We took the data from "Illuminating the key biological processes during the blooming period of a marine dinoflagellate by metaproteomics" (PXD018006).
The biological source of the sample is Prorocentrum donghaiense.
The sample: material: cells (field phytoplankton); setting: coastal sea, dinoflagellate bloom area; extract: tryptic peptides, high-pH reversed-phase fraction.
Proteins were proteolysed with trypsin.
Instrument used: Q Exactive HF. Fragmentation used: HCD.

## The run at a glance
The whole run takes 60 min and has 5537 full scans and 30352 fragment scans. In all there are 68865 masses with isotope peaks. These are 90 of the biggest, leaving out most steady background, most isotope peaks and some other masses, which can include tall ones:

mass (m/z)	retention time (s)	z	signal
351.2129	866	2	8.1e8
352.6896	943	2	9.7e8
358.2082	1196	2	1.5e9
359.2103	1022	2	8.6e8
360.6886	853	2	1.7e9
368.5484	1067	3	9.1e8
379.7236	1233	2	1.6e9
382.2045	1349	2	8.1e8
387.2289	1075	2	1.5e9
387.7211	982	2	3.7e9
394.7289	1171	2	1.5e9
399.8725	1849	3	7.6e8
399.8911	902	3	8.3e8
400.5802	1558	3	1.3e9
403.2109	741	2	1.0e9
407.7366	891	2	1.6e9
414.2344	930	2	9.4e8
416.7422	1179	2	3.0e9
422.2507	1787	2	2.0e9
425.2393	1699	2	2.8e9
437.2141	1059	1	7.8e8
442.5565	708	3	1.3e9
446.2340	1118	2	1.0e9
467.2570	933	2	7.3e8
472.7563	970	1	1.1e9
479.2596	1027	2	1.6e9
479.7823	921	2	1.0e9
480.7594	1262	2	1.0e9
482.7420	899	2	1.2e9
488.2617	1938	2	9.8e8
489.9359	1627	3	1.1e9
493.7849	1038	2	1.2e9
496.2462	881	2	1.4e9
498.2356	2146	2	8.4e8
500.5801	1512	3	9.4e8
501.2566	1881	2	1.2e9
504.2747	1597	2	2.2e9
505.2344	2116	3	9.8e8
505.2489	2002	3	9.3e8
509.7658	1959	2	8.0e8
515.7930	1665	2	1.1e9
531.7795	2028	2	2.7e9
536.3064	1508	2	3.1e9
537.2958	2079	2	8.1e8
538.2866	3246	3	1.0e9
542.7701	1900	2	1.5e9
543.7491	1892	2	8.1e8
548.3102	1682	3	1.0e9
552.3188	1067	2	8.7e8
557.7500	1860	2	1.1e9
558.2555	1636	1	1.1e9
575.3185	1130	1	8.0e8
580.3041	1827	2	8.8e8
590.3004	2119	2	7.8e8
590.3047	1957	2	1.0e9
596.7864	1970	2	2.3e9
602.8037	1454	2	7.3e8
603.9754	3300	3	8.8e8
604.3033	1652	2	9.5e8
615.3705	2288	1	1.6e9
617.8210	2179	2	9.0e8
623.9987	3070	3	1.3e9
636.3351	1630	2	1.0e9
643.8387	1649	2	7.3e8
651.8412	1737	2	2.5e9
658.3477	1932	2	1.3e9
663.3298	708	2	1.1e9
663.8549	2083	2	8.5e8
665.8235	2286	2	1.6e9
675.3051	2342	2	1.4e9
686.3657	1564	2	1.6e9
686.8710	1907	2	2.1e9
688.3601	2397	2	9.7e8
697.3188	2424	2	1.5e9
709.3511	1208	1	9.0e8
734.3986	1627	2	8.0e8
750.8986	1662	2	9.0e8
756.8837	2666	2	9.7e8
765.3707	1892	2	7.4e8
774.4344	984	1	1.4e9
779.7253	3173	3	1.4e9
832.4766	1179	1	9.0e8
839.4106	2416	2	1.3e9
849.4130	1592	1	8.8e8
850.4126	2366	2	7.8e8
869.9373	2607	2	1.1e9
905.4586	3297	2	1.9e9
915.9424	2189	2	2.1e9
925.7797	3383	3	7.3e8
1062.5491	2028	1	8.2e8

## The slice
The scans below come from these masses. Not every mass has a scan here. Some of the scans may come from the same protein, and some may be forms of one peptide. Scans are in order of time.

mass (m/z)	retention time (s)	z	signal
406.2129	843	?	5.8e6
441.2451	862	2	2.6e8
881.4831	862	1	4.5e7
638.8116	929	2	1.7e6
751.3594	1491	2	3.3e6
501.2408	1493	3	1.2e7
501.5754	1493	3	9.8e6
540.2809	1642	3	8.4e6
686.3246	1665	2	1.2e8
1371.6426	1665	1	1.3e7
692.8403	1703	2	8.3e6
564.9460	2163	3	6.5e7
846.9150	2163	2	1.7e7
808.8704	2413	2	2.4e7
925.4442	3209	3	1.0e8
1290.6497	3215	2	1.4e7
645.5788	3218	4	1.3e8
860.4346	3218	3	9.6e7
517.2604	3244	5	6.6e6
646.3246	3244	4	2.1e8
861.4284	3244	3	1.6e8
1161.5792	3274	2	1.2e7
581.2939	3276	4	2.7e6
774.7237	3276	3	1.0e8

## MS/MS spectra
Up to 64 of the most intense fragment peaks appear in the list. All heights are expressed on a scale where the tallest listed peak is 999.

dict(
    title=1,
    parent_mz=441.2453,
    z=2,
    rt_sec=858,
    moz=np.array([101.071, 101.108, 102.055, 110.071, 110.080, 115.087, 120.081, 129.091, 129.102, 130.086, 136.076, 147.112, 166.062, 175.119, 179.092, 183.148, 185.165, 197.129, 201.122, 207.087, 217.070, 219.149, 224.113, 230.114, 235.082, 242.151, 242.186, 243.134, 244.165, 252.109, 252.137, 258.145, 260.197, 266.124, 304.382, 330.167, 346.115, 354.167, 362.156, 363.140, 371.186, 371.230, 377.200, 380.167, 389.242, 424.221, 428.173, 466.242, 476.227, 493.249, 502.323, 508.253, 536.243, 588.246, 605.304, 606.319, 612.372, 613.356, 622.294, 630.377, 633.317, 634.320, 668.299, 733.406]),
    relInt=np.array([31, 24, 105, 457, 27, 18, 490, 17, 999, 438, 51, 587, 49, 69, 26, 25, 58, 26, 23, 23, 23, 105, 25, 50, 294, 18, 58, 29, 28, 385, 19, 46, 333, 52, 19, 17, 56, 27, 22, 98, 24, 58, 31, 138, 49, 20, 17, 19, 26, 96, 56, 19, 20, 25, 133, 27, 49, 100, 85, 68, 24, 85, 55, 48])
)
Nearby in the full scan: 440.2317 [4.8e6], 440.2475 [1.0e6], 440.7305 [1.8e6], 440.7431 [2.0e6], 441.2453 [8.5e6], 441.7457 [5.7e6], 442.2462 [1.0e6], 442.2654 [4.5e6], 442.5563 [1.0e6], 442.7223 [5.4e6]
Candidate: NHQIELK
Confidence in the match: high
Assigned peaks: Imm-Q at 101.071, Imm-K at 101.108, Imm-E at 102.055, Imm-H at 110.071, y1-H2O at 129.102, y1-NH3 at 130.086, y1 at 147.112, a2 at 224.113, b2-NH3 at 235.082, QI internal at 242.151, y2-H2O at 242.186, IE internal at 243.134, b2 at 252.109, y2 at 260.197, HQ internal at 266.124, b3-H2O at 362.156, b3-NH3 at 363.140, y3-H2O at 371.230, b3 at 380.167, y3 at 389.242, b4-NH3 at 476.227, b4 at 493.249, y4 at 502.323, HQIE internal at 508.253, y5-H2O at 612.372, y5-NH3 at 613.356, b5 at 622.294, y5 at 630.377

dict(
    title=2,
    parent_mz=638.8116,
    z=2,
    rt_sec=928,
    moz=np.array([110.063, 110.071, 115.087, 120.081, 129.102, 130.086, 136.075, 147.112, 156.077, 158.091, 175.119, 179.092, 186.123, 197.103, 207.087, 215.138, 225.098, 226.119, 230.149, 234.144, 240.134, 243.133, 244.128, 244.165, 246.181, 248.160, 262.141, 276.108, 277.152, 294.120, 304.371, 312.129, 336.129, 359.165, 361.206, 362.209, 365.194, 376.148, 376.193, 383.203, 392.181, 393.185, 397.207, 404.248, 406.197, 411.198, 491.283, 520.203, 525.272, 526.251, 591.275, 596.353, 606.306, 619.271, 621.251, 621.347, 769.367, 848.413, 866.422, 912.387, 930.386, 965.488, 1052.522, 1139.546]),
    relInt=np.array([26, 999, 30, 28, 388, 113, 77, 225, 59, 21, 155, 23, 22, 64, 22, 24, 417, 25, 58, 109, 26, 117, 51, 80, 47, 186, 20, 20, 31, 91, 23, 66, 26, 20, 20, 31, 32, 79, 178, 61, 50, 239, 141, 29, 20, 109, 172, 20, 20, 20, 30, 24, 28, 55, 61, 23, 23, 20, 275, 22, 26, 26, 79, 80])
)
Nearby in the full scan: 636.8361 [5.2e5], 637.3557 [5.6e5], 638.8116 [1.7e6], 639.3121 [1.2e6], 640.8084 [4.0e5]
Candidate: HSSVPYDSGVTK
Confidence in the match: high
Assigned peaks: Imm-H at 110.071, y1-H2O at 129.102, y1-NH3 at 130.086, Imm-Y at 136.075, y1 at 147.112, a2 at 197.103, b2-H2O at 207.087, b2 at 225.098, SGV-H2O internal at 226.119, y2-H2O at 230.149, SGV internal at 244.128, y2 at 248.160, b3-H2O at 294.120, b3 at 312.129, PYD internal at 376.148, a4 at 383.203, b4-H2O at 393.185, y4 at 404.248, b4 at 411.198, y5 at 491.283, PYDSG internal at 520.203, y6 at 606.306, PYDSGV internal at 619.271, y7 at 769.367, y8-H2O at 848.413, y8 at 866.422, b9-H2O at 912.387, b9 at 930.386, y9 at 965.488, y10 at 1052.522, y11 at 1139.546

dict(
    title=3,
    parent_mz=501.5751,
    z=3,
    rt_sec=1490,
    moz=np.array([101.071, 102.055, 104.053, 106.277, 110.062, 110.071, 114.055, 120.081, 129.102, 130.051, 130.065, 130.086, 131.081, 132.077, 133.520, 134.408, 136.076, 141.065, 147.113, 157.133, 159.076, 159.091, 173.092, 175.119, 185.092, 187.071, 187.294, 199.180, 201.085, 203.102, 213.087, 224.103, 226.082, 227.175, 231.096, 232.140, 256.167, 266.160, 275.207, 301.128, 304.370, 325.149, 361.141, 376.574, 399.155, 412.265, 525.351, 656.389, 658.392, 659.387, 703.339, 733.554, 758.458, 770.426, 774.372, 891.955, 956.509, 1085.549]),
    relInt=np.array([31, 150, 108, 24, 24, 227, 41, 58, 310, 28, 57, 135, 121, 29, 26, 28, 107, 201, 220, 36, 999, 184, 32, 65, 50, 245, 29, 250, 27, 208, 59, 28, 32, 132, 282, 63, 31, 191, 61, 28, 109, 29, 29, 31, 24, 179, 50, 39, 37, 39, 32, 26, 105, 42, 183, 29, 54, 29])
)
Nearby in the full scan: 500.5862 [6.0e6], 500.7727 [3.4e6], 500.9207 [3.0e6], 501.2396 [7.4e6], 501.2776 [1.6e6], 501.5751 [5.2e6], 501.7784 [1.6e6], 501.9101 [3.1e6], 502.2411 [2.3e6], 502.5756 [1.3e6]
Candidate: DATEEWNMIHKK with an M+1 precursor
Confidence in the match: high
Assigned peaks: Imm-E at 102.055, Imm-M at 104.053, Imm-H at 110.071, y1-H2O at 129.102, y1-NH3 at 130.086, y1 at 147.113, a2 at 159.076, Imm-W at 159.091, AT internal at 173.092, b2 at 187.071, TE-CO internal at 203.102, TE-H2O internal at 213.087, TE internal at 231.096, HK internal at 266.160, y2 at 275.207, WN internal at 301.128, b4-H2O at 399.155, y3 at 412.265, y4 at 525.351, y5 at 656.389, y6 at 770.426, y7 at 956.509, y8 at 1085.549

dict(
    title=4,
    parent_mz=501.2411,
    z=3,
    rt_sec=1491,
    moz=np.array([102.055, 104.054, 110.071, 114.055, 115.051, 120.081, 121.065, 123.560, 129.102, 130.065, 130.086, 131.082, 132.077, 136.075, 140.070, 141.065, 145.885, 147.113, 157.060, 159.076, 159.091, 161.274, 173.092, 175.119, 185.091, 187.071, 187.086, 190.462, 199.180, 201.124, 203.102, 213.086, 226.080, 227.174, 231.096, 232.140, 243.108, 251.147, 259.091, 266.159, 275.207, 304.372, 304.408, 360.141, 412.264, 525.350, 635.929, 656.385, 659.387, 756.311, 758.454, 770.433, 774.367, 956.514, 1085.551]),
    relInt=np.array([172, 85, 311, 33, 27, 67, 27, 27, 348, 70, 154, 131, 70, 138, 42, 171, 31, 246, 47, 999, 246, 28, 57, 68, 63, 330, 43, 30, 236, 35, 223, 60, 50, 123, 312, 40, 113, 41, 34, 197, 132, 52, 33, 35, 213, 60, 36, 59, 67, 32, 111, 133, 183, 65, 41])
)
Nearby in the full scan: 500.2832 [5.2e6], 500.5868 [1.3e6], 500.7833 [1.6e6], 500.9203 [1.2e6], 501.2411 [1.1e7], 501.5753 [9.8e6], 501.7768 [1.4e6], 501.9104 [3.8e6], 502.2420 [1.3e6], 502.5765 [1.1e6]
Candidate: DATEEWNMIHKK
Confidence in the match: high
Assigned peaks: Imm-E at 102.055, Imm-M at 104.054, Imm-H at 110.071, y1-H2O at 129.102, y1-NH3 at 130.086, y1 at 147.113, a2 at 159.076, Imm-W at 159.091, AT internal at 173.092, b2 at 187.071, TE-CO internal at 203.102, TE-H2O internal at 213.086, TE internal at 231.096, IH internal at 251.147, EE internal at 259.091, HK internal at 266.159, y2 at 275.207, TEE internal at 360.141, y3 at 412.264, y4 at 525.350, y5 at 656.385, y6 at 770.433, y7 at 956.514, y8 at 1085.551

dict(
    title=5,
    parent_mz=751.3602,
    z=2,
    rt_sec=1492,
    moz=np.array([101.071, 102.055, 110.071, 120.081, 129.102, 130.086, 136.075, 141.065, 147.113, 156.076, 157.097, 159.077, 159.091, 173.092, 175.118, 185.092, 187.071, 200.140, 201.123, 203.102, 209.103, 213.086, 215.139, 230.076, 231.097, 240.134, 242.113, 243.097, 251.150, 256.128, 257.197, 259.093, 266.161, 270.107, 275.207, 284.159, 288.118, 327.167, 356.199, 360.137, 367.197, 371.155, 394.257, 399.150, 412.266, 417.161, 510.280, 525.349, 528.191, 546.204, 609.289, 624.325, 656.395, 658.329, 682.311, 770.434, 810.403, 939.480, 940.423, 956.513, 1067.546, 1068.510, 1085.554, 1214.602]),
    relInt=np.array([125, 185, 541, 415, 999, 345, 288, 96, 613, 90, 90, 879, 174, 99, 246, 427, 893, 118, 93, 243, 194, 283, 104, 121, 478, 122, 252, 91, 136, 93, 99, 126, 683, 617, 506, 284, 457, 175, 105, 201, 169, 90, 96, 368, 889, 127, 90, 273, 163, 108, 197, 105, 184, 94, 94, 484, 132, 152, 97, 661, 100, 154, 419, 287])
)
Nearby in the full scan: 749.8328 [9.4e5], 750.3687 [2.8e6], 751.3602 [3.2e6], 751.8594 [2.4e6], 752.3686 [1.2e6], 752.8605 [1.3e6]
Same neutral mass as scan 4, in a different charge state and at about the same time. Shared peaks include that scan's y1, y2, y3, y4, y5, y6, y7 and y8.
Candidate: DATEEWNMIHKK
Confidence in the match: high
Assigned peaks: Imm-E at 102.055, Imm-H at 110.071, y1-H2O at 129.102, y1-NH3 at 130.086, y1 at 147.113, a2 at 159.077, Imm-W at 159.091, AT internal at 173.092, b2 at 187.071, TE-CO internal at 203.102, TE-H2O internal at 213.086, TE internal at 231.097, IH internal at 251.150, y2-H2O at 257.197, EE internal at 259.093, HK internal at 266.161, b3-H2O at 270.107, y2 at 275.207, b3 at 288.118, TEE internal at 360.137, y3-H2O at 394.257, b4-H2O at 399.150, y3 at 412.266, b4 at 417.161, y4 at 525.349, b5-H2O at 528.191, b5 at 546.204, y5 at 656.395, y10(2+) at 658.329, y6 at 770.434, y7-NH3 at 939.480, y7 at 956.513, y8-H2O at 1067.546, y8 at 1085.554, y9 at 1214.602

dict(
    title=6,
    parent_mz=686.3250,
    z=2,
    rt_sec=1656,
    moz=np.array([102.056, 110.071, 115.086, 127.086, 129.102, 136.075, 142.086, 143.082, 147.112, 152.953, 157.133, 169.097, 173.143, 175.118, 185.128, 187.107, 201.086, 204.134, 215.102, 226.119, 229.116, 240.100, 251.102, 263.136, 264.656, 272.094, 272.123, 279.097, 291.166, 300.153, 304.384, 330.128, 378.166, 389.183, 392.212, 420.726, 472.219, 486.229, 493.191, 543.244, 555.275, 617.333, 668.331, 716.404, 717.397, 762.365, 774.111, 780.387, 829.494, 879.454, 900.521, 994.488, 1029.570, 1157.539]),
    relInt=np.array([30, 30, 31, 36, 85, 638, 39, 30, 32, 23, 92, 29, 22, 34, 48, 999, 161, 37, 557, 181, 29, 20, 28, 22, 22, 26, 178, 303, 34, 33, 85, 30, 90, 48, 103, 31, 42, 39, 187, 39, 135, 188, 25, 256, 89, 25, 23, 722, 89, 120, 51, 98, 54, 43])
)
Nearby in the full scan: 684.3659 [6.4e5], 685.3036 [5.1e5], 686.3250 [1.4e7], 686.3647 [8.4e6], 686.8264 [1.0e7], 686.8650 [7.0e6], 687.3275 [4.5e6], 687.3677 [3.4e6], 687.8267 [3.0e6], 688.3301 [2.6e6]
Candidate: DVYDVPQYTSGK
Confidence in the match: high
Assigned peaks: y1-H2O at 129.102, Imm-Y at 136.075, y1 at 147.112, a2 at 187.107, y2 at 204.134, b2 at 215.102, PQ internal at 226.119, YD-CO internal at 251.102, VY internal at 263.136, YD internal at 279.097, y3 at 291.166, b3 at 378.166, PQY internal at 389.183, y4 at 392.212, b4 at 493.191, y5 at 555.275, y7 at 780.387, y8 at 879.454, y9 at 994.488, y10 at 1157.539

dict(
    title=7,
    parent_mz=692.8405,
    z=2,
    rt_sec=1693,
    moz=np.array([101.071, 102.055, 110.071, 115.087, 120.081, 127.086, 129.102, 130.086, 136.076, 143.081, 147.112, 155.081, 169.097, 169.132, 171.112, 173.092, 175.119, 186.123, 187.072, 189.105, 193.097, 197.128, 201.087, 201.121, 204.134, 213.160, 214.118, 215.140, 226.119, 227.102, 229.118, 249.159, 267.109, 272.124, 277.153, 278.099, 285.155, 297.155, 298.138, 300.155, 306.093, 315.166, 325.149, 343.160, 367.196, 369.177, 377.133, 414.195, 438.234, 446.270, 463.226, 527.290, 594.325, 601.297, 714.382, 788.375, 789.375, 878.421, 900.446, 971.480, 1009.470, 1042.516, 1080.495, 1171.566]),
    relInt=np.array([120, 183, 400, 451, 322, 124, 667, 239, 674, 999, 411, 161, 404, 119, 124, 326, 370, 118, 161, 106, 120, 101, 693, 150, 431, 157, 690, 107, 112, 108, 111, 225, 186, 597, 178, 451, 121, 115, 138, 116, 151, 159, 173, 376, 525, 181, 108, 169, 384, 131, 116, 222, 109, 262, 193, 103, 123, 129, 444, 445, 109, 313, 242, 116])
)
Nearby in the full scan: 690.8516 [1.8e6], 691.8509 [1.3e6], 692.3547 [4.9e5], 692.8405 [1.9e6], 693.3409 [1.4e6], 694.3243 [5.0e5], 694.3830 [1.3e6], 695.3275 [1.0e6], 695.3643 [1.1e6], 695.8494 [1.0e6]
Candidate: AAAEAAGELYAYGK
Confidence in the match: high
Assigned peaks: Imm-E at 102.055, a2 at 115.087, y1-H2O at 129.102, y1-NH3 at 130.086, Imm-Y at 136.076, b2 at 143.081, y1 at 147.112, AE-CO internal at 173.092, a3 at 186.123, GE internal at 187.072, AE internal at 201.087, y2 at 204.134, b3 at 214.118, LY-CO internal at 249.159, AAE internal at 272.124, LY internal at 277.153, GEL internal at 300.155, a4 at 315.166, b4-H2O at 325.149, b4 at 343.160, y3 at 367.196, b5 at 414.195, y4 at 438.234, y5 at 601.297, y6 at 714.382, y8 at 900.446, y9 at 971.480, y10 at 1042.516, y11 at 1171.566

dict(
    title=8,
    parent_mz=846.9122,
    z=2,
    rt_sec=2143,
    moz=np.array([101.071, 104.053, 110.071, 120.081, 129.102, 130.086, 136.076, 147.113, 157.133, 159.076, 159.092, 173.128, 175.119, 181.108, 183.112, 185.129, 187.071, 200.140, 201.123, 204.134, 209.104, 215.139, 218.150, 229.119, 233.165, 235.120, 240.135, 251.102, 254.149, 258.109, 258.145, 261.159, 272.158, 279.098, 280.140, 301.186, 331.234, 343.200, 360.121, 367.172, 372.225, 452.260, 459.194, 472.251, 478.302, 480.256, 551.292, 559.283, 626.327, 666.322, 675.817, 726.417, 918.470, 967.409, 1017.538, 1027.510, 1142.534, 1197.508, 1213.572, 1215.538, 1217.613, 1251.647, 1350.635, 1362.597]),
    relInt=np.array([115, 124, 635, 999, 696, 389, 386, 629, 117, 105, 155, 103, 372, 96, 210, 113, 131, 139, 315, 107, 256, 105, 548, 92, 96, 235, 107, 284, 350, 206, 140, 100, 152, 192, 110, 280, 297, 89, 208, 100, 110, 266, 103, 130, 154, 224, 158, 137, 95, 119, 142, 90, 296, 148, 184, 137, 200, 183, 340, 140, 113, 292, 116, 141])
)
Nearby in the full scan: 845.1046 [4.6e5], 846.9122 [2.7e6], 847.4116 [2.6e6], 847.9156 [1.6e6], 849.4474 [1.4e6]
Candidate: ISAAHAN[Deamidated]GEDFTFLAK
Confidence in the match: high
Assigned peaks: Imm-H at 110.071, Imm-F at 120.081, y1-H2O at 129.102, y1-NH3 at 130.086, y1 at 147.113, LA-CO internal at 157.133, SA internal at 159.076, a2 at 173.128, AH-CO internal at 181.108, b2-H2O at 183.112, LA internal at 185.129, AN[Deamidated] internal at 187.071, y2-H2O at 200.140, b2 at 201.123, AH internal at 209.104, y2 at 218.150, FL-CO internal at 233.165, b3-H2O at 254.149, FL internal at 261.159, b3 at 272.158, AAH internal at 280.140, y3 at 331.234, b4 at 343.200, SAAH internal at 367.172, a5 at 452.260, y4 at 478.302, b5 at 480.256, b6 at 551.292, b7 at 666.322, y12(2+) at 675.817, y6 at 726.417, b10 at 967.409, y9 at 1027.510, y10 at 1142.534, b12-H2O at 1197.508, y11 at 1213.572, y12 at 1350.635, b13 at 1362.597

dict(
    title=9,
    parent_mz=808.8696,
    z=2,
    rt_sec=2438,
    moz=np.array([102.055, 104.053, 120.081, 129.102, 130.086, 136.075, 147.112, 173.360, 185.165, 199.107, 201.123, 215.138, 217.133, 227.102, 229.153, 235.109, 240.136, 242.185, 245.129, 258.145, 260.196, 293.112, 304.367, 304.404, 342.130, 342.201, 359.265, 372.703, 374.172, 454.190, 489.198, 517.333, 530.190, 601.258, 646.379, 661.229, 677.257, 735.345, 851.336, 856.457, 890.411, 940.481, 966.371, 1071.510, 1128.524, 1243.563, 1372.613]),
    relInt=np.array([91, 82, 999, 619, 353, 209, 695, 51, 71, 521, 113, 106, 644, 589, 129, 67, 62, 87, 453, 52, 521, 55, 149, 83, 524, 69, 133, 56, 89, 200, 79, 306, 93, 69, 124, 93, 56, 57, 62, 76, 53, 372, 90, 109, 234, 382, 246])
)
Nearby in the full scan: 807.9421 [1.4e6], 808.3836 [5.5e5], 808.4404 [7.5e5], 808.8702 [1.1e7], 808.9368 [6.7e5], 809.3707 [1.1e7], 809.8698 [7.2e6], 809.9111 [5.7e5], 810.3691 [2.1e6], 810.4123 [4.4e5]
Candidate: FPEDGMM[Oxidation]YP[Oxidation]GTVLK
Confidence in the match: medium
Other candidates: FPEDGM[Oxidation]M[Oxidation]YPGTVLK, very low
Assigned peaks (top candidate): Imm-E at 102.055, Imm-M at 104.053, Imm-F at 120.081, y1-H2O at 129.102, y1-NH3 at 130.086, Imm-Y at 136.075, y1 at 147.112, PE-CO internal at 199.107, TV internal at 201.123, a2 at 217.133, PE internal at 227.102, GTV-H2O internal at 240.136, y2-H2O at 242.185, b2 at 245.129, GTV internal at 258.145, y2 at 260.196, PED internal at 342.130, y3 at 359.265, b3 at 374.172, b4 at 489.198, y5 at 517.333, PEDGM internal at 530.190, b6 at 677.257, y13(2+) at 735.345, y8 at 940.481, y9 at 1071.510, y10 at 1128.524, y11 at 1243.563, y12 at 1372.613

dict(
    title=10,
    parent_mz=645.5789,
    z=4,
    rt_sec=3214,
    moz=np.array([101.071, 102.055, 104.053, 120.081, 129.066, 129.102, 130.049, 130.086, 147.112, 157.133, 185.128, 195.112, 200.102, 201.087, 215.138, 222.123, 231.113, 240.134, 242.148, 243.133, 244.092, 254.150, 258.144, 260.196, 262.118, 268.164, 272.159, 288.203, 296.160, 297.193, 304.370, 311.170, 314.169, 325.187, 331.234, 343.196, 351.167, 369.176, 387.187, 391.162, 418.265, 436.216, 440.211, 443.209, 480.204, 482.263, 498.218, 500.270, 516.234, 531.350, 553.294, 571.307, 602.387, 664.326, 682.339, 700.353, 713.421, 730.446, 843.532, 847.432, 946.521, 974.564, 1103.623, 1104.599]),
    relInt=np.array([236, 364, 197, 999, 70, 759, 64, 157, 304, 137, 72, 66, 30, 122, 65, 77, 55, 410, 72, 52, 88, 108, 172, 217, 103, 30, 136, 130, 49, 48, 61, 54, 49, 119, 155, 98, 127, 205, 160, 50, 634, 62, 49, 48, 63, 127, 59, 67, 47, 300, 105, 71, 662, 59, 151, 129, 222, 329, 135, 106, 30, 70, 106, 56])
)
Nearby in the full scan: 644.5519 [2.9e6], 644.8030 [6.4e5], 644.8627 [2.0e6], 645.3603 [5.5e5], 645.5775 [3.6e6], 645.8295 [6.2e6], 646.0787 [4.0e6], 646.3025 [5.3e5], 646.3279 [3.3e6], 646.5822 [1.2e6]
Candidate: EKELAEFNEEEKEMLQALSALK
Confidence in the match: high
Assigned peaks: Imm-Q at 101.071, a1 at 102.055, Imm-M at 104.053, Imm-F at 120.081, y1-H2O at 129.102, y1-NH3 at 130.086, y1 at 147.112, LA-CO internal at 157.133, LA internal at 185.128, QA internal at 200.102, AE internal at 201.087, EL-CO internal at 215.138, b2-H2O at 240.134, LQ internal at 242.148, EL internal at 243.133, NE internal at 244.092, ALS-H2O internal at 254.150, b2 at 258.144, y2 at 260.196, FN internal at 262.118, ALS internal at 272.159, ELA-H2O internal at 296.160, ELA internal at 314.169, y3 at 331.234, ALSA internal at 343.196, b3-H2O at 369.176, b3 at 387.187, EFN internal at 391.162, y4 at 418.265, b4-H2O at 482.263, b4 at 500.270, y5 at 531.350, b5-H2O at 553.294, b5 at 571.307, y6 at 602.387, b6-H2O at 682.339, b6 at 700.353, y7-NH3 at 713.421, y7 at 730.446, y8 at 843.532, y9 at 974.564, y10 at 1103.623

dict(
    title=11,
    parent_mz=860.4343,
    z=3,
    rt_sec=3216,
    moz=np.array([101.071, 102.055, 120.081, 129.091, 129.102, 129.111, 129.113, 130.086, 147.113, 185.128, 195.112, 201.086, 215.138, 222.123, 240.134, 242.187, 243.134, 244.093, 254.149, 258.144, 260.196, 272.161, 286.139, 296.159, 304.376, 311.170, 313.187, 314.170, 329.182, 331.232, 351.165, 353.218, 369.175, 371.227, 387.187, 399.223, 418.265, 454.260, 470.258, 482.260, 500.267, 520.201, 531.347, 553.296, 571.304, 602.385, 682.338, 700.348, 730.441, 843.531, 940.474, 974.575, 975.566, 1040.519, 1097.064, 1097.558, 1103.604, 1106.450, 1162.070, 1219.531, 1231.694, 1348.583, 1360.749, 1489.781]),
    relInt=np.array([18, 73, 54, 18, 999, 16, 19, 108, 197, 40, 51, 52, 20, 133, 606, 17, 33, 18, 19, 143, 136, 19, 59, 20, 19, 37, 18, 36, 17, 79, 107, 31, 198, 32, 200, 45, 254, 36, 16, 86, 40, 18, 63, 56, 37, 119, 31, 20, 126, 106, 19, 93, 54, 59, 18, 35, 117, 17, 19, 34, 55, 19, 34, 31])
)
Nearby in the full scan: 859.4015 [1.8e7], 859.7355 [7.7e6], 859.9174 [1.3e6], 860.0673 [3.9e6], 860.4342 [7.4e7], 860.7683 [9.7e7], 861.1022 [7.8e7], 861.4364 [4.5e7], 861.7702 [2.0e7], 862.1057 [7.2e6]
The same neutral mass as scan 10, in a different charge state and at about the same time. Recurring here: that scan's y3, y4, y5, y6, y7, y8, y9 and y10.
Candidate: EKELAEFNEEEKEMLQALSALK
Confidence in the match: high
Assigned peaks: Imm-Q at 101.071, a1 at 102.055, Imm-F at 120.081, y1-H2O at 129.102, y1-NH3 at 130.086, y1 at 147.113, LA internal at 185.128, AE internal at 201.086, EL-CO internal at 215.138, b2-H2O at 240.134, y2-H2O at 242.187, EL internal at 243.134, NE internal at 244.093, ALS-H2O internal at 254.149, b2 at 258.144, y2 at 260.196, ALS internal at 272.161, ELA-H2O internal at 296.159, LQA internal at 313.187, ELA internal at 314.170, y3 at 331.232, KEL-H2O internal at 353.218, b3-H2O at 369.175, KEL internal at 371.227, b3 at 387.187, y4 at 418.265, b4-H2O at 482.260, b4 at 500.267, EFNE internal at 520.201, y5 at 531.347, b5-H2O at 553.296, b5 at 571.304, y6 at 602.385, b6-H2O at 682.338, b6 at 700.348, y7 at 730.441, y8 at 843.531, y16(2+) at 940.474, y9 at 974.575, y18(2+) at 1040.519, y19(2+) at 1097.064, y19(2+)+i at 1097.558, y10 at 1103.604, b10 at 1219.531, y11 at 1231.694, b11 at 1348.583, y12 at 1360.749, y13 at 1489.781

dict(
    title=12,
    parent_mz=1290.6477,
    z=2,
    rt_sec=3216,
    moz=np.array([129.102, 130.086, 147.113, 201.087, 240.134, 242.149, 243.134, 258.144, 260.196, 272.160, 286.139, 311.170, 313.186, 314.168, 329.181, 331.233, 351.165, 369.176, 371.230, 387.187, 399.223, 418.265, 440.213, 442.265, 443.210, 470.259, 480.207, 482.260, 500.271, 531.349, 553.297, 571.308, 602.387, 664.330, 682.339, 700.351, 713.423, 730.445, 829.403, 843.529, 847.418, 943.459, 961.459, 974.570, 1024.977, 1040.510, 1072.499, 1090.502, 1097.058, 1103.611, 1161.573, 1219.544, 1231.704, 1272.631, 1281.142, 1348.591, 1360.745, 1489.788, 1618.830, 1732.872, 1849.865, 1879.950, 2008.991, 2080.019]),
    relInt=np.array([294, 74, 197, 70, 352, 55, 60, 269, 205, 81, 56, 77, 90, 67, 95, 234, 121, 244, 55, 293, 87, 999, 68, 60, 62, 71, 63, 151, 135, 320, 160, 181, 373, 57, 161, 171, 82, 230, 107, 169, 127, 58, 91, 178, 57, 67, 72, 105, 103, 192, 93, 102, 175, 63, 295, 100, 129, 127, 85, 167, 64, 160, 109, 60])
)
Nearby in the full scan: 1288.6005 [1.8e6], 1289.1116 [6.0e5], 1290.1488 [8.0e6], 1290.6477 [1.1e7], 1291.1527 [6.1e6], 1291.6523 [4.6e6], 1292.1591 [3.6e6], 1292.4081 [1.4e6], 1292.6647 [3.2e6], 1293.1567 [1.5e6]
Candidate: EKELAEFNEEEKEMLQALSALK with an M+1 precursor
Confidence in the match: high
Assigned peaks: y1-H2O at 129.102, y1-NH3 at 130.086, y1 at 147.113, AE internal at 201.087, b2-H2O at 240.134, LQ internal at 242.149, EL internal at 243.134, b2 at 258.144, y2 at 260.196, ALS internal at 272.160, LQA internal at 313.186, ELA internal at 314.168, y3 at 331.233, b3-H2O at 369.176, KEL internal at 371.230, b3 at 387.187, y4 at 418.265, KELA internal at 442.265, ELAE internal at 443.210, b4-H2O at 482.260, b4 at 500.271, y5 at 531.349, b5-H2O at 553.297, b5 at 571.308, y6 at 602.387, b6-H2O at 682.339, b6 at 700.351, y7-NH3 at 713.423, y7 at 730.445, b7-H2O at 829.403, y8 at 843.529, b7 at 847.418, b8-H2O at 943.459, b8 at 961.459, y9 at 974.570, b17(2+) at 1024.977, y18(2+) at 1040.510, b9-H2O at 1072.499, b9 at 1090.502, y19(2+) at 1097.058, y10 at 1103.611, y20(2+) at 1161.573, b10 at 1219.544, y11 at 1231.704, p-H2O(2+) at 1281.142, b11 at 1348.591, y12 at 1360.745, y13 at 1489.788, y14 at 1618.830, y15 at 1732.872, b15 at 1849.865, y16 at 1879.950, y17 at 2008.991, y18 at 2080.019

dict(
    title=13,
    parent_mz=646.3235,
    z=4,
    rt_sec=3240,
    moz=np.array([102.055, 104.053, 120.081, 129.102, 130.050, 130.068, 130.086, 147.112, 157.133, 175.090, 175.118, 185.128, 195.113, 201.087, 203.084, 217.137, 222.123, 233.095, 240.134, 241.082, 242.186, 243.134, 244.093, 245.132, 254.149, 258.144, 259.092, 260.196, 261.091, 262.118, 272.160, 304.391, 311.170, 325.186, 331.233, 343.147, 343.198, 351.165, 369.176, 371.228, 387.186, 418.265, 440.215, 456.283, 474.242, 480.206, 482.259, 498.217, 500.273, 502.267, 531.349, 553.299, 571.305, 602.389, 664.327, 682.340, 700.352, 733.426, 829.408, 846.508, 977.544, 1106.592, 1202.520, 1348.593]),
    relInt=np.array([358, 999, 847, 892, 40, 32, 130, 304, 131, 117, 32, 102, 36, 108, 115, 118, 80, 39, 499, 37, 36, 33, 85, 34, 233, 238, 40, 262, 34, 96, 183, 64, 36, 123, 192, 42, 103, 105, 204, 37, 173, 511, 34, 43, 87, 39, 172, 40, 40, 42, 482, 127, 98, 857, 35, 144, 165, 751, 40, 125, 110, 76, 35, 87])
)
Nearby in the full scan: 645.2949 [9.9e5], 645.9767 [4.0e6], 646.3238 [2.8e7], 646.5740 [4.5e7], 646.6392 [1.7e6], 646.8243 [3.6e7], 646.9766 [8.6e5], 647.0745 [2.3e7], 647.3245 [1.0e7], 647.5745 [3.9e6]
Candidate: EKELAEFN[Deamidated]EEEKEMLQALSALK with an M+2 precursor
Confidence in the match: low
Other candidates: EKELAEFNEEEKEMLQ[Deamidated]ALSALK with an M+2 precursor, very low; EKELAEFNEEEKEMLQALSALK with an M+3 precursor, very low
Assigned peaks (top candidate): a1 at 102.055, Imm-M at 104.053, Imm-F at 120.081, y1-H2O at 129.102, y1-NH3 at 130.086, y1 at 147.112, LA-CO internal at 157.133, LA internal at 185.128, AE internal at 201.087, ML-CO internal at 217.137, EM-CO internal at 233.095, b2-H2O at 240.134, EE-H2O internal at 241.082, y2-H2O at 242.186, EL internal at 243.134, ML internal at 245.132, ALS-H2O internal at 254.149, b2 at 258.144, EE internal at 259.092, y2 at 260.196, EM internal at 261.091, ALS internal at 272.160, y3 at 331.233, ALSA internal at 343.198, b3-H2O at 369.176, KEL internal at 371.228, b3 at 387.186, y4 at 418.265, b4-H2O at 482.259, b4 at 500.273, KEML internal at 502.267, y5 at 531.349, b5-H2O at 553.299, b5 at 571.305, y6 at 602.389, b6-H2O at 682.340, b6 at 700.352, b7-H2O at 829.408, b10-H2O at 1202.520

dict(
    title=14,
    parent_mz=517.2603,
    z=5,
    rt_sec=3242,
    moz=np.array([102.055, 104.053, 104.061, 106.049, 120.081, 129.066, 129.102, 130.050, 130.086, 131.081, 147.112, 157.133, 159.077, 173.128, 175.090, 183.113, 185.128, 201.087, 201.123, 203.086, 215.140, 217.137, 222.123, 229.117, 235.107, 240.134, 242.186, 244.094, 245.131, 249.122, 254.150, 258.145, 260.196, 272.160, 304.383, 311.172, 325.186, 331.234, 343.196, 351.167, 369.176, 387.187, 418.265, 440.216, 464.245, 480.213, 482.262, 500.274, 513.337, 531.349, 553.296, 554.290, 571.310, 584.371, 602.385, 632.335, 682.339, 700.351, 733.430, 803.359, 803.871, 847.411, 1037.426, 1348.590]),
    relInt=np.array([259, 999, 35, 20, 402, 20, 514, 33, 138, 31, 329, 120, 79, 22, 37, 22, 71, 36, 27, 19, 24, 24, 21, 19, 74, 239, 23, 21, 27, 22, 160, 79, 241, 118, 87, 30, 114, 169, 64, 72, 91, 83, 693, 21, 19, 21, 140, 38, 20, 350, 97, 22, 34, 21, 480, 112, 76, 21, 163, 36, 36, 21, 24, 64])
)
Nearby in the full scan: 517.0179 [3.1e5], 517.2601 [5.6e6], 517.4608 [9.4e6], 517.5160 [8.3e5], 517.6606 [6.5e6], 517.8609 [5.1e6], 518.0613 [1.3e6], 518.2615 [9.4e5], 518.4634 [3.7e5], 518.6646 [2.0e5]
Candidate: EKELAEFN[Deamidated]EEEKEMLQALSALK with an M+2 precursor
Confidence in the match: very low
Other candidates: EKELAEFNEEEKEMLQ[Deamidated]ALSALK with an M+2 precursor, very low; EKELAEFNEEEKEMLQALSALK with an M+3 precursor, very low
Assigned peaks (top candidate): a1 at 102.055, Imm-M at 104.053, Imm-F at 120.081, y1-H2O at 129.102, y1-NH3 at 130.086, SA-CO internal at 131.081, y1 at 147.112, LA-CO internal at 157.133, SA internal at 159.077, LA internal at 185.128, AE internal at 201.087, y4-NH3(2+) at 201.123, ML-CO internal at 217.137, b2-H2O at 240.134, y2-H2O at 242.186, ML internal at 245.131, ALS-H2O internal at 254.150, b2 at 258.145, y2 at 260.196, ALS internal at 272.160, y3 at 331.234, ALSA internal at 343.196, b3-H2O at 369.176, b3 at 387.187, y4 at 418.265, b4-H2O at 482.262, b4 at 500.274, y5-H2O at 513.337, y5 at 531.349, b5-H2O at 553.296, b5 at 571.310, y6-H2O at 584.371, y6 at 602.385, b6-H2O at 682.339, b6 at 700.351, b7 at 847.411

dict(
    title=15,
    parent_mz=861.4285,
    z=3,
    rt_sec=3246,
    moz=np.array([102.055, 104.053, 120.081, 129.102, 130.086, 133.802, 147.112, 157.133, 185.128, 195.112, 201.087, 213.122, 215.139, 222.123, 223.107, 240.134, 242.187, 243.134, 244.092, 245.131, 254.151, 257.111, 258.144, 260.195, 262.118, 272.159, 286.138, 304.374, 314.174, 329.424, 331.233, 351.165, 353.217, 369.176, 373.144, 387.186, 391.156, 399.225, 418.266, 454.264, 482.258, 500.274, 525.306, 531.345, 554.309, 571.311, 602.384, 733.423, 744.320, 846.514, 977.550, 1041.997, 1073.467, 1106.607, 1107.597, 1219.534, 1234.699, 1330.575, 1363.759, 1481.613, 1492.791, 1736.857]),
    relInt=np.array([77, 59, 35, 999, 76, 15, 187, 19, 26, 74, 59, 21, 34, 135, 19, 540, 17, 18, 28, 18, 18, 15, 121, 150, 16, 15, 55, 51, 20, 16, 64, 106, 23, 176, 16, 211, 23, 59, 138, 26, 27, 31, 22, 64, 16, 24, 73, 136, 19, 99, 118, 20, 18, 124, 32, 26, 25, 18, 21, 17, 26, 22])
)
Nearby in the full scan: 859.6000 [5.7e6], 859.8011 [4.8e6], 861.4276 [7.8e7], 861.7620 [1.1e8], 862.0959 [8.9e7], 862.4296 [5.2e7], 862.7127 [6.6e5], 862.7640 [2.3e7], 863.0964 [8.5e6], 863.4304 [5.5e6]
Candidate: EKELAEFNEEEKEMLQ[Deamidated]ALSALK with an M+2 precursor
Confidence in the match: low
Other candidates: EKELAEFNEEEKEMLQALSALK with an M+3 precursor, very low; EKELAEFN[Deamidated]EEEKEMLQALSALK with an M+2 precursor, very low
Assigned peaks (top candidate): a1 at 102.055, Imm-M at 104.053, Imm-F at 120.081, y1-H2O at 129.102, y1-NH3 at 130.086, y1 at 147.112, LA-CO internal at 157.133, LA internal at 185.128, AE internal at 201.087, EL-CO internal at 215.139, b2-H2O at 240.134, y2-H2O at 242.187, EL internal at 243.134, NE internal at 244.092, ML internal at 245.131, ALS-H2O internal at 254.151, b2 at 258.144, y2 at 260.195, FN internal at 262.118, ALS internal at 272.159, y3 at 331.233, b3-H2O at 369.176, b3 at 387.186, y4 at 418.266, b4-H2O at 482.258, b4 at 500.274, y5 at 531.345, b5 at 571.311, y6 at 602.384, b9-NH3 at 1073.467, b10 at 1219.534, b11-H2O at 1330.575

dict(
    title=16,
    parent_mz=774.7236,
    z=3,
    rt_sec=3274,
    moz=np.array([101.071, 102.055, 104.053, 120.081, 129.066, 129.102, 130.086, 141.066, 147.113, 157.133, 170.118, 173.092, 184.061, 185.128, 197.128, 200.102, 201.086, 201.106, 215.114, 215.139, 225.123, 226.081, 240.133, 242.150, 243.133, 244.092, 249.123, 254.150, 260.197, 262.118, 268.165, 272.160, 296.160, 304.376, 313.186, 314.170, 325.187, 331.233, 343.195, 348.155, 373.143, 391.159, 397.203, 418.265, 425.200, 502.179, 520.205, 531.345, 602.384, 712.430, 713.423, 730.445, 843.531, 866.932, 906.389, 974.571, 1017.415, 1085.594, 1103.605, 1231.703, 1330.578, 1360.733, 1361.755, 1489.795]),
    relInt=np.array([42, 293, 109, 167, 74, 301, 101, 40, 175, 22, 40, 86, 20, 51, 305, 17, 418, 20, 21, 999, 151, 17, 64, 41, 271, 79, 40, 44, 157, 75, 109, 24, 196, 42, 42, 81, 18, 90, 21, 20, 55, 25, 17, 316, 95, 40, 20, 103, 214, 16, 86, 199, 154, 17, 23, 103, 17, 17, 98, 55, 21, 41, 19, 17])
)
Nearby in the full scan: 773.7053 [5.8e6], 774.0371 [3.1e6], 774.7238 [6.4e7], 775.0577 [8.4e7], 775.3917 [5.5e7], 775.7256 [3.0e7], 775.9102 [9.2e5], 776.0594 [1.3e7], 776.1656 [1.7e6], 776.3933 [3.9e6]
Against scan 11, the neutral mass is about 257.13 Da lighter. Recurring here: that scan's y6, y7, y8, y9, y10, y11, y12 and y13. Shifted by that mass: scan 11's b4 to 243.133 (b2 here), b5 to 314.170 (b3 here).
Candidate: ELAEFNEEEKEMLQALSALK
Confidence in the match: high
Assigned peaks: Imm-Q at 101.071, a1 at 102.055, Imm-M at 104.053, Imm-F at 120.081, y1-H2O at 129.102, y1-NH3 at 130.086, y1 at 147.113, LA-CO internal at 157.133, AE-CO internal at 173.092, LA internal at 185.128, QA internal at 200.102, AE internal at 201.086, a2 at 215.139, b2-H2O at 225.123, NE-H2O internal at 226.081, LQ internal at 242.150, b2 at 243.133, NE internal at 244.092, ALS-H2O internal at 254.150, y2 at 260.197, FN internal at 262.118, ALS internal at 272.160, b3-H2O at 296.160, LQA internal at 313.186, b3 at 314.170, y3 at 331.233, ALSA internal at 343.195, AEF internal at 348.155, EFN internal at 391.159, y4 at 418.265, b4-H2O at 425.200, NEEE internal at 502.179, EFNE internal at 520.205, y5 at 531.345, y6 at 602.384, y7-H2O at 712.430, y7-NH3 at 713.423, y7 at 730.445, y8 at 843.531, y15(2+) at 866.932, y9 at 974.571, y10-H2O at 1085.594, y10 at 1103.605, y11 at 1231.703, b11-H2O at 1330.578, y12 at 1360.733, y13 at 1489.795

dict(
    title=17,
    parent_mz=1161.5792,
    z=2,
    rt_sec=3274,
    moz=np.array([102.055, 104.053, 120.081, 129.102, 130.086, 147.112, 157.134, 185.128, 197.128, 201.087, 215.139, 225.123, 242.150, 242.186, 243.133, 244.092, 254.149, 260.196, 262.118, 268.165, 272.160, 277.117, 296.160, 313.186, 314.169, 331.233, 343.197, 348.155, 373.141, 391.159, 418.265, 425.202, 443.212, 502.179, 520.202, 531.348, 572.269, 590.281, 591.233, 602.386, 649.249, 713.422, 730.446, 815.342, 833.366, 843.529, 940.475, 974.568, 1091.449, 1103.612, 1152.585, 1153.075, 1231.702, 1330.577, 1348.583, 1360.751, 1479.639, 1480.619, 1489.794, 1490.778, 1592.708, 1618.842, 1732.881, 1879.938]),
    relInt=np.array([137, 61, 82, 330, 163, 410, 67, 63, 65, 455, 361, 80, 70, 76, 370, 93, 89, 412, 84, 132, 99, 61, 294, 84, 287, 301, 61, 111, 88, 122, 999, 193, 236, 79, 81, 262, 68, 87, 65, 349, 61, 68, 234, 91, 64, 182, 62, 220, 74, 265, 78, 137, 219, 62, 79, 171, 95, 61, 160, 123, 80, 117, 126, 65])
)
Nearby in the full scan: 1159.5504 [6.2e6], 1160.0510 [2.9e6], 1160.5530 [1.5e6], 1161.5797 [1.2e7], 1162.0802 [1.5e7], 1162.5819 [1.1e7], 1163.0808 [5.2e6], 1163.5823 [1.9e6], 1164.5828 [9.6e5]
Same neutral mass as scan 16, at another charge and at about the same time. The peaks in common include that scan's y6, y7, y8, y9, y10, y11, y12 and y13.
Candidate: ELAEFNEEEKEMLQALSALK
Confidence in the match: high
Assigned peaks: a1 at 102.055, Imm-M at 104.053, Imm-F at 120.081, y1-H2O at 129.102, y1-NH3 at 130.086, y1 at 147.112, LA-CO internal at 157.134, LA internal at 185.128, AE internal at 201.087, a2 at 215.139, b2-H2O at 225.123, LQ internal at 242.150, y2-H2O at 242.186, b2 at 243.133, NE internal at 244.092, ALS-H2O internal at 254.149, y2 at 260.196, FN internal at 262.118, ALS internal at 272.160, EF internal at 277.117, b3-H2O at 296.160, LQA internal at 313.186, b3 at 314.169, y3 at 331.233, ALSA internal at 343.197, AEF internal at 348.155, EFN internal at 391.159, y4 at 418.265, b4-H2O at 425.202, b4 at 443.212, NEEE internal at 502.179, EFNE internal at 520.202, y5 at 531.348, b5-H2O at 572.269, b5 at 590.281, y6 at 602.386, y7-NH3 at 713.422, y7 at 730.446, b7 at 833.366, y8 at 843.529, y16(2+) at 940.475, y9 at 974.568, b9 at 1091.449, y10 at 1103.612, p-NH3(2+) at 1153.075, y11 at 1231.702, b11-H2O at 1330.577, b11 at 1348.583, y12 at 1360.751, b12 at 1479.639, y13 at 1489.794, b13 at 1592.708, y14 at 1618.842, y15 at 1732.881, y16 at 1879.938

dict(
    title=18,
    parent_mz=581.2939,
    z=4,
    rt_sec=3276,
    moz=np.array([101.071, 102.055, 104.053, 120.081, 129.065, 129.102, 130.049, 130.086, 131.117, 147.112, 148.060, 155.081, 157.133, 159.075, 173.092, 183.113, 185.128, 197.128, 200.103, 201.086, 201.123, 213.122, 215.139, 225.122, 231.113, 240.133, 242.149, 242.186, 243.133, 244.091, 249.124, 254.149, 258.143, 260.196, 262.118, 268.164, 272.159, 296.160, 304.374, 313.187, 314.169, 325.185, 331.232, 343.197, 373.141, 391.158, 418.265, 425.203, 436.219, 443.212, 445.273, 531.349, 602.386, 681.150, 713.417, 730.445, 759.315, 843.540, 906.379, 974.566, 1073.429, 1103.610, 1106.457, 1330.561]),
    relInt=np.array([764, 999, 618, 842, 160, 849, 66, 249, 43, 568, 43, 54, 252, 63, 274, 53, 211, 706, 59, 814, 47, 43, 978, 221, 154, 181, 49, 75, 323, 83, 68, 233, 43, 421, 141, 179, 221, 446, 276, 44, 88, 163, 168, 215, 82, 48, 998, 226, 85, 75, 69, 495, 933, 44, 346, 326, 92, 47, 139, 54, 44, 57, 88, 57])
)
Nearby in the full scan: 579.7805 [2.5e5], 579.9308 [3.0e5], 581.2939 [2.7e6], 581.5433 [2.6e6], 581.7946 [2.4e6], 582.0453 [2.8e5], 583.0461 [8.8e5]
The same neutral mass as scan 16, at another charge and at about the same time. The peaks in common include scan 16's y2, y3, y4, y5, y6, y7, y9 and y10.
Candidate: ELAEFNEEEKEMLQALSALK
Confidence in the match: high
Assigned peaks: Imm-Q at 101.071, a1 at 102.055, Imm-M at 104.053, Imm-F at 120.081, y1-H2O at 129.102, y1-NH3 at 130.086, y1 at 147.112, LA-CO internal at 157.133, SA internal at 159.075, AE-CO internal at 173.092, LA internal at 185.128, QA internal at 200.103, AE internal at 201.086, y4-NH3(2+) at 201.123, a2 at 215.139, b2-H2O at 225.122, EK-H2O internal at 240.133, LQ internal at 242.149, y2-H2O at 242.186, b2 at 243.133, NE internal at 244.091, ALS-H2O internal at 254.149, EK internal at 258.143, y2 at 260.196, FN internal at 262.118, ALS internal at 272.159, b3-H2O at 296.160, LQA internal at 313.187, b3 at 314.169, y3 at 331.232, ALSA internal at 343.197, EFN internal at 391.158, y4 at 418.265, b4-H2O at 425.203, b4 at 443.212, y5 at 531.349, y6 at 602.386, y7-NH3 at 713.417, y7 at 730.445, y9 at 974.566, b9-H2O at 1073.429, y10 at 1103.610

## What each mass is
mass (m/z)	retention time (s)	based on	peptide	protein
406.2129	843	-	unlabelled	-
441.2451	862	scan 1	NHQIELK	Phosphoribosyl-AMP cyclohydrolase (A0ABN9RNZ8)
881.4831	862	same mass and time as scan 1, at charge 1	NHQIELK	Phosphoribosyl-AMP cyclohydrolase (A0ABN9RNZ8)
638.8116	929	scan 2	HSSVPYDSGVTK	a variant or close relative of Phosphoribosyl-AMP cyclohydrolase (A0ABN9RNZ8)
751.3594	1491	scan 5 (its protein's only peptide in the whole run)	DATEEWNMIHKK	Cytochrome b5 heme-binding domain-containing protein (A0ABN9QJN1) (rests on one peptide)
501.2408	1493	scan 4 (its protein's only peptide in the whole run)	DATEEWNMIHKK	Cytochrome b5 heme-binding domain-containing protein (A0ABN9QJN1) (rests on one peptide)
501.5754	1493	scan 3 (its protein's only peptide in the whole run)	DATEEWNMIHKK with an M+1 precursor	Cytochrome b5 heme-binding domain-containing protein (A0ABN9QJN1) (rests on one peptide)
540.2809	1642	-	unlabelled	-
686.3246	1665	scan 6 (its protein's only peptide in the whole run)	DVYDVPQYTSGK	Uncharacterized protein (A0ABN9V1B3) (rests on one peptide)
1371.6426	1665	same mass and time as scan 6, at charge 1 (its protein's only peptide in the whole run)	DVYDVPQYTSGK	Uncharacterized protein (A0ABN9V1B3) (rests on one peptide)
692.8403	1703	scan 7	AAAEAAGELYAYGK	Phosphoribosyl-AMP cyclohydrolase (A0ABN9RNZ8)
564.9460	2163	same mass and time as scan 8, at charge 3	ISAAHAN[Deamidated]GEDFTFLAK	a variant or close relative of Phosphoribosyl-AMP cyclohydrolase (A0ABN9RNZ8)
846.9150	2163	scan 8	ISAAHAN[Deamidated]GEDFTFLAK	a variant or close relative of Phosphoribosyl-AMP cyclohydrolase (A0ABN9RNZ8)
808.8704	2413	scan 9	FPEDGMM[Oxidation]YP[Oxidation]GTVLK (site uncertain)	S1 motif domain-containing protein (A0ABN9QXA7)
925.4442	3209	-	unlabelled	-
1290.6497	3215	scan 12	EKELAEFNEEEKEMLQALSALK with an M+1 precursor	Uncharacterized protein (A0ABN9UUY1)
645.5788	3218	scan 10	EKELAEFNEEEKEMLQALSALK	Uncharacterized protein (A0ABN9UUY1)
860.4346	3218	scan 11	EKELAEFNEEEKEMLQALSALK	Uncharacterized protein (A0ABN9UUY1)
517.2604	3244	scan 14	EKELAEFN[Deamidated]EEEKEMLQALSALK with an M+2 precursor (uncertain)	Uncharacterized protein (A0ABN9UUY1)
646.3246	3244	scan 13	EKELAEFN[Deamidated]EEEKEMLQALSALK with an M+2 precursor (uncertain)	Uncharacterized protein (A0ABN9UUY1)
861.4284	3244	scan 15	EKELAEFNEEEKEMLQ[Deamidated]ALSALK with an M+2 precursor (uncertain)	Uncharacterized protein (A0ABN9UUY1)
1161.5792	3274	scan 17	ELAEFNEEEKEMLQALSALK	Uncharacterized protein (A0ABN9UUY1)
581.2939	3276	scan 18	ELAEFNEEEKEMLQALSALK	Uncharacterized protein (A0ABN9UUY1)
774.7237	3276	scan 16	ELAEFNEEEKEMLQALSALK	Uncharacterized protein (A0ABN9UUY1)

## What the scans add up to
- Scans 1, 2, 7 and 8: 4 peptides of Phosphoribosyl-AMP cyclohydrolase (PCOR1329_LOCUS21886, A0ABN9RNZ8, Prorocentrum cordatum) or of its close relatives.
- Scans 10, 11, 12, 13, 14, 15, 16, 17 and 18: 2 peptides of Uncharacterized protein (PCOR1329_LOCUS51777, A0ABN9UUY1, Prorocentrum cordatum). These scans cover residues 124-145 of its 379 residues.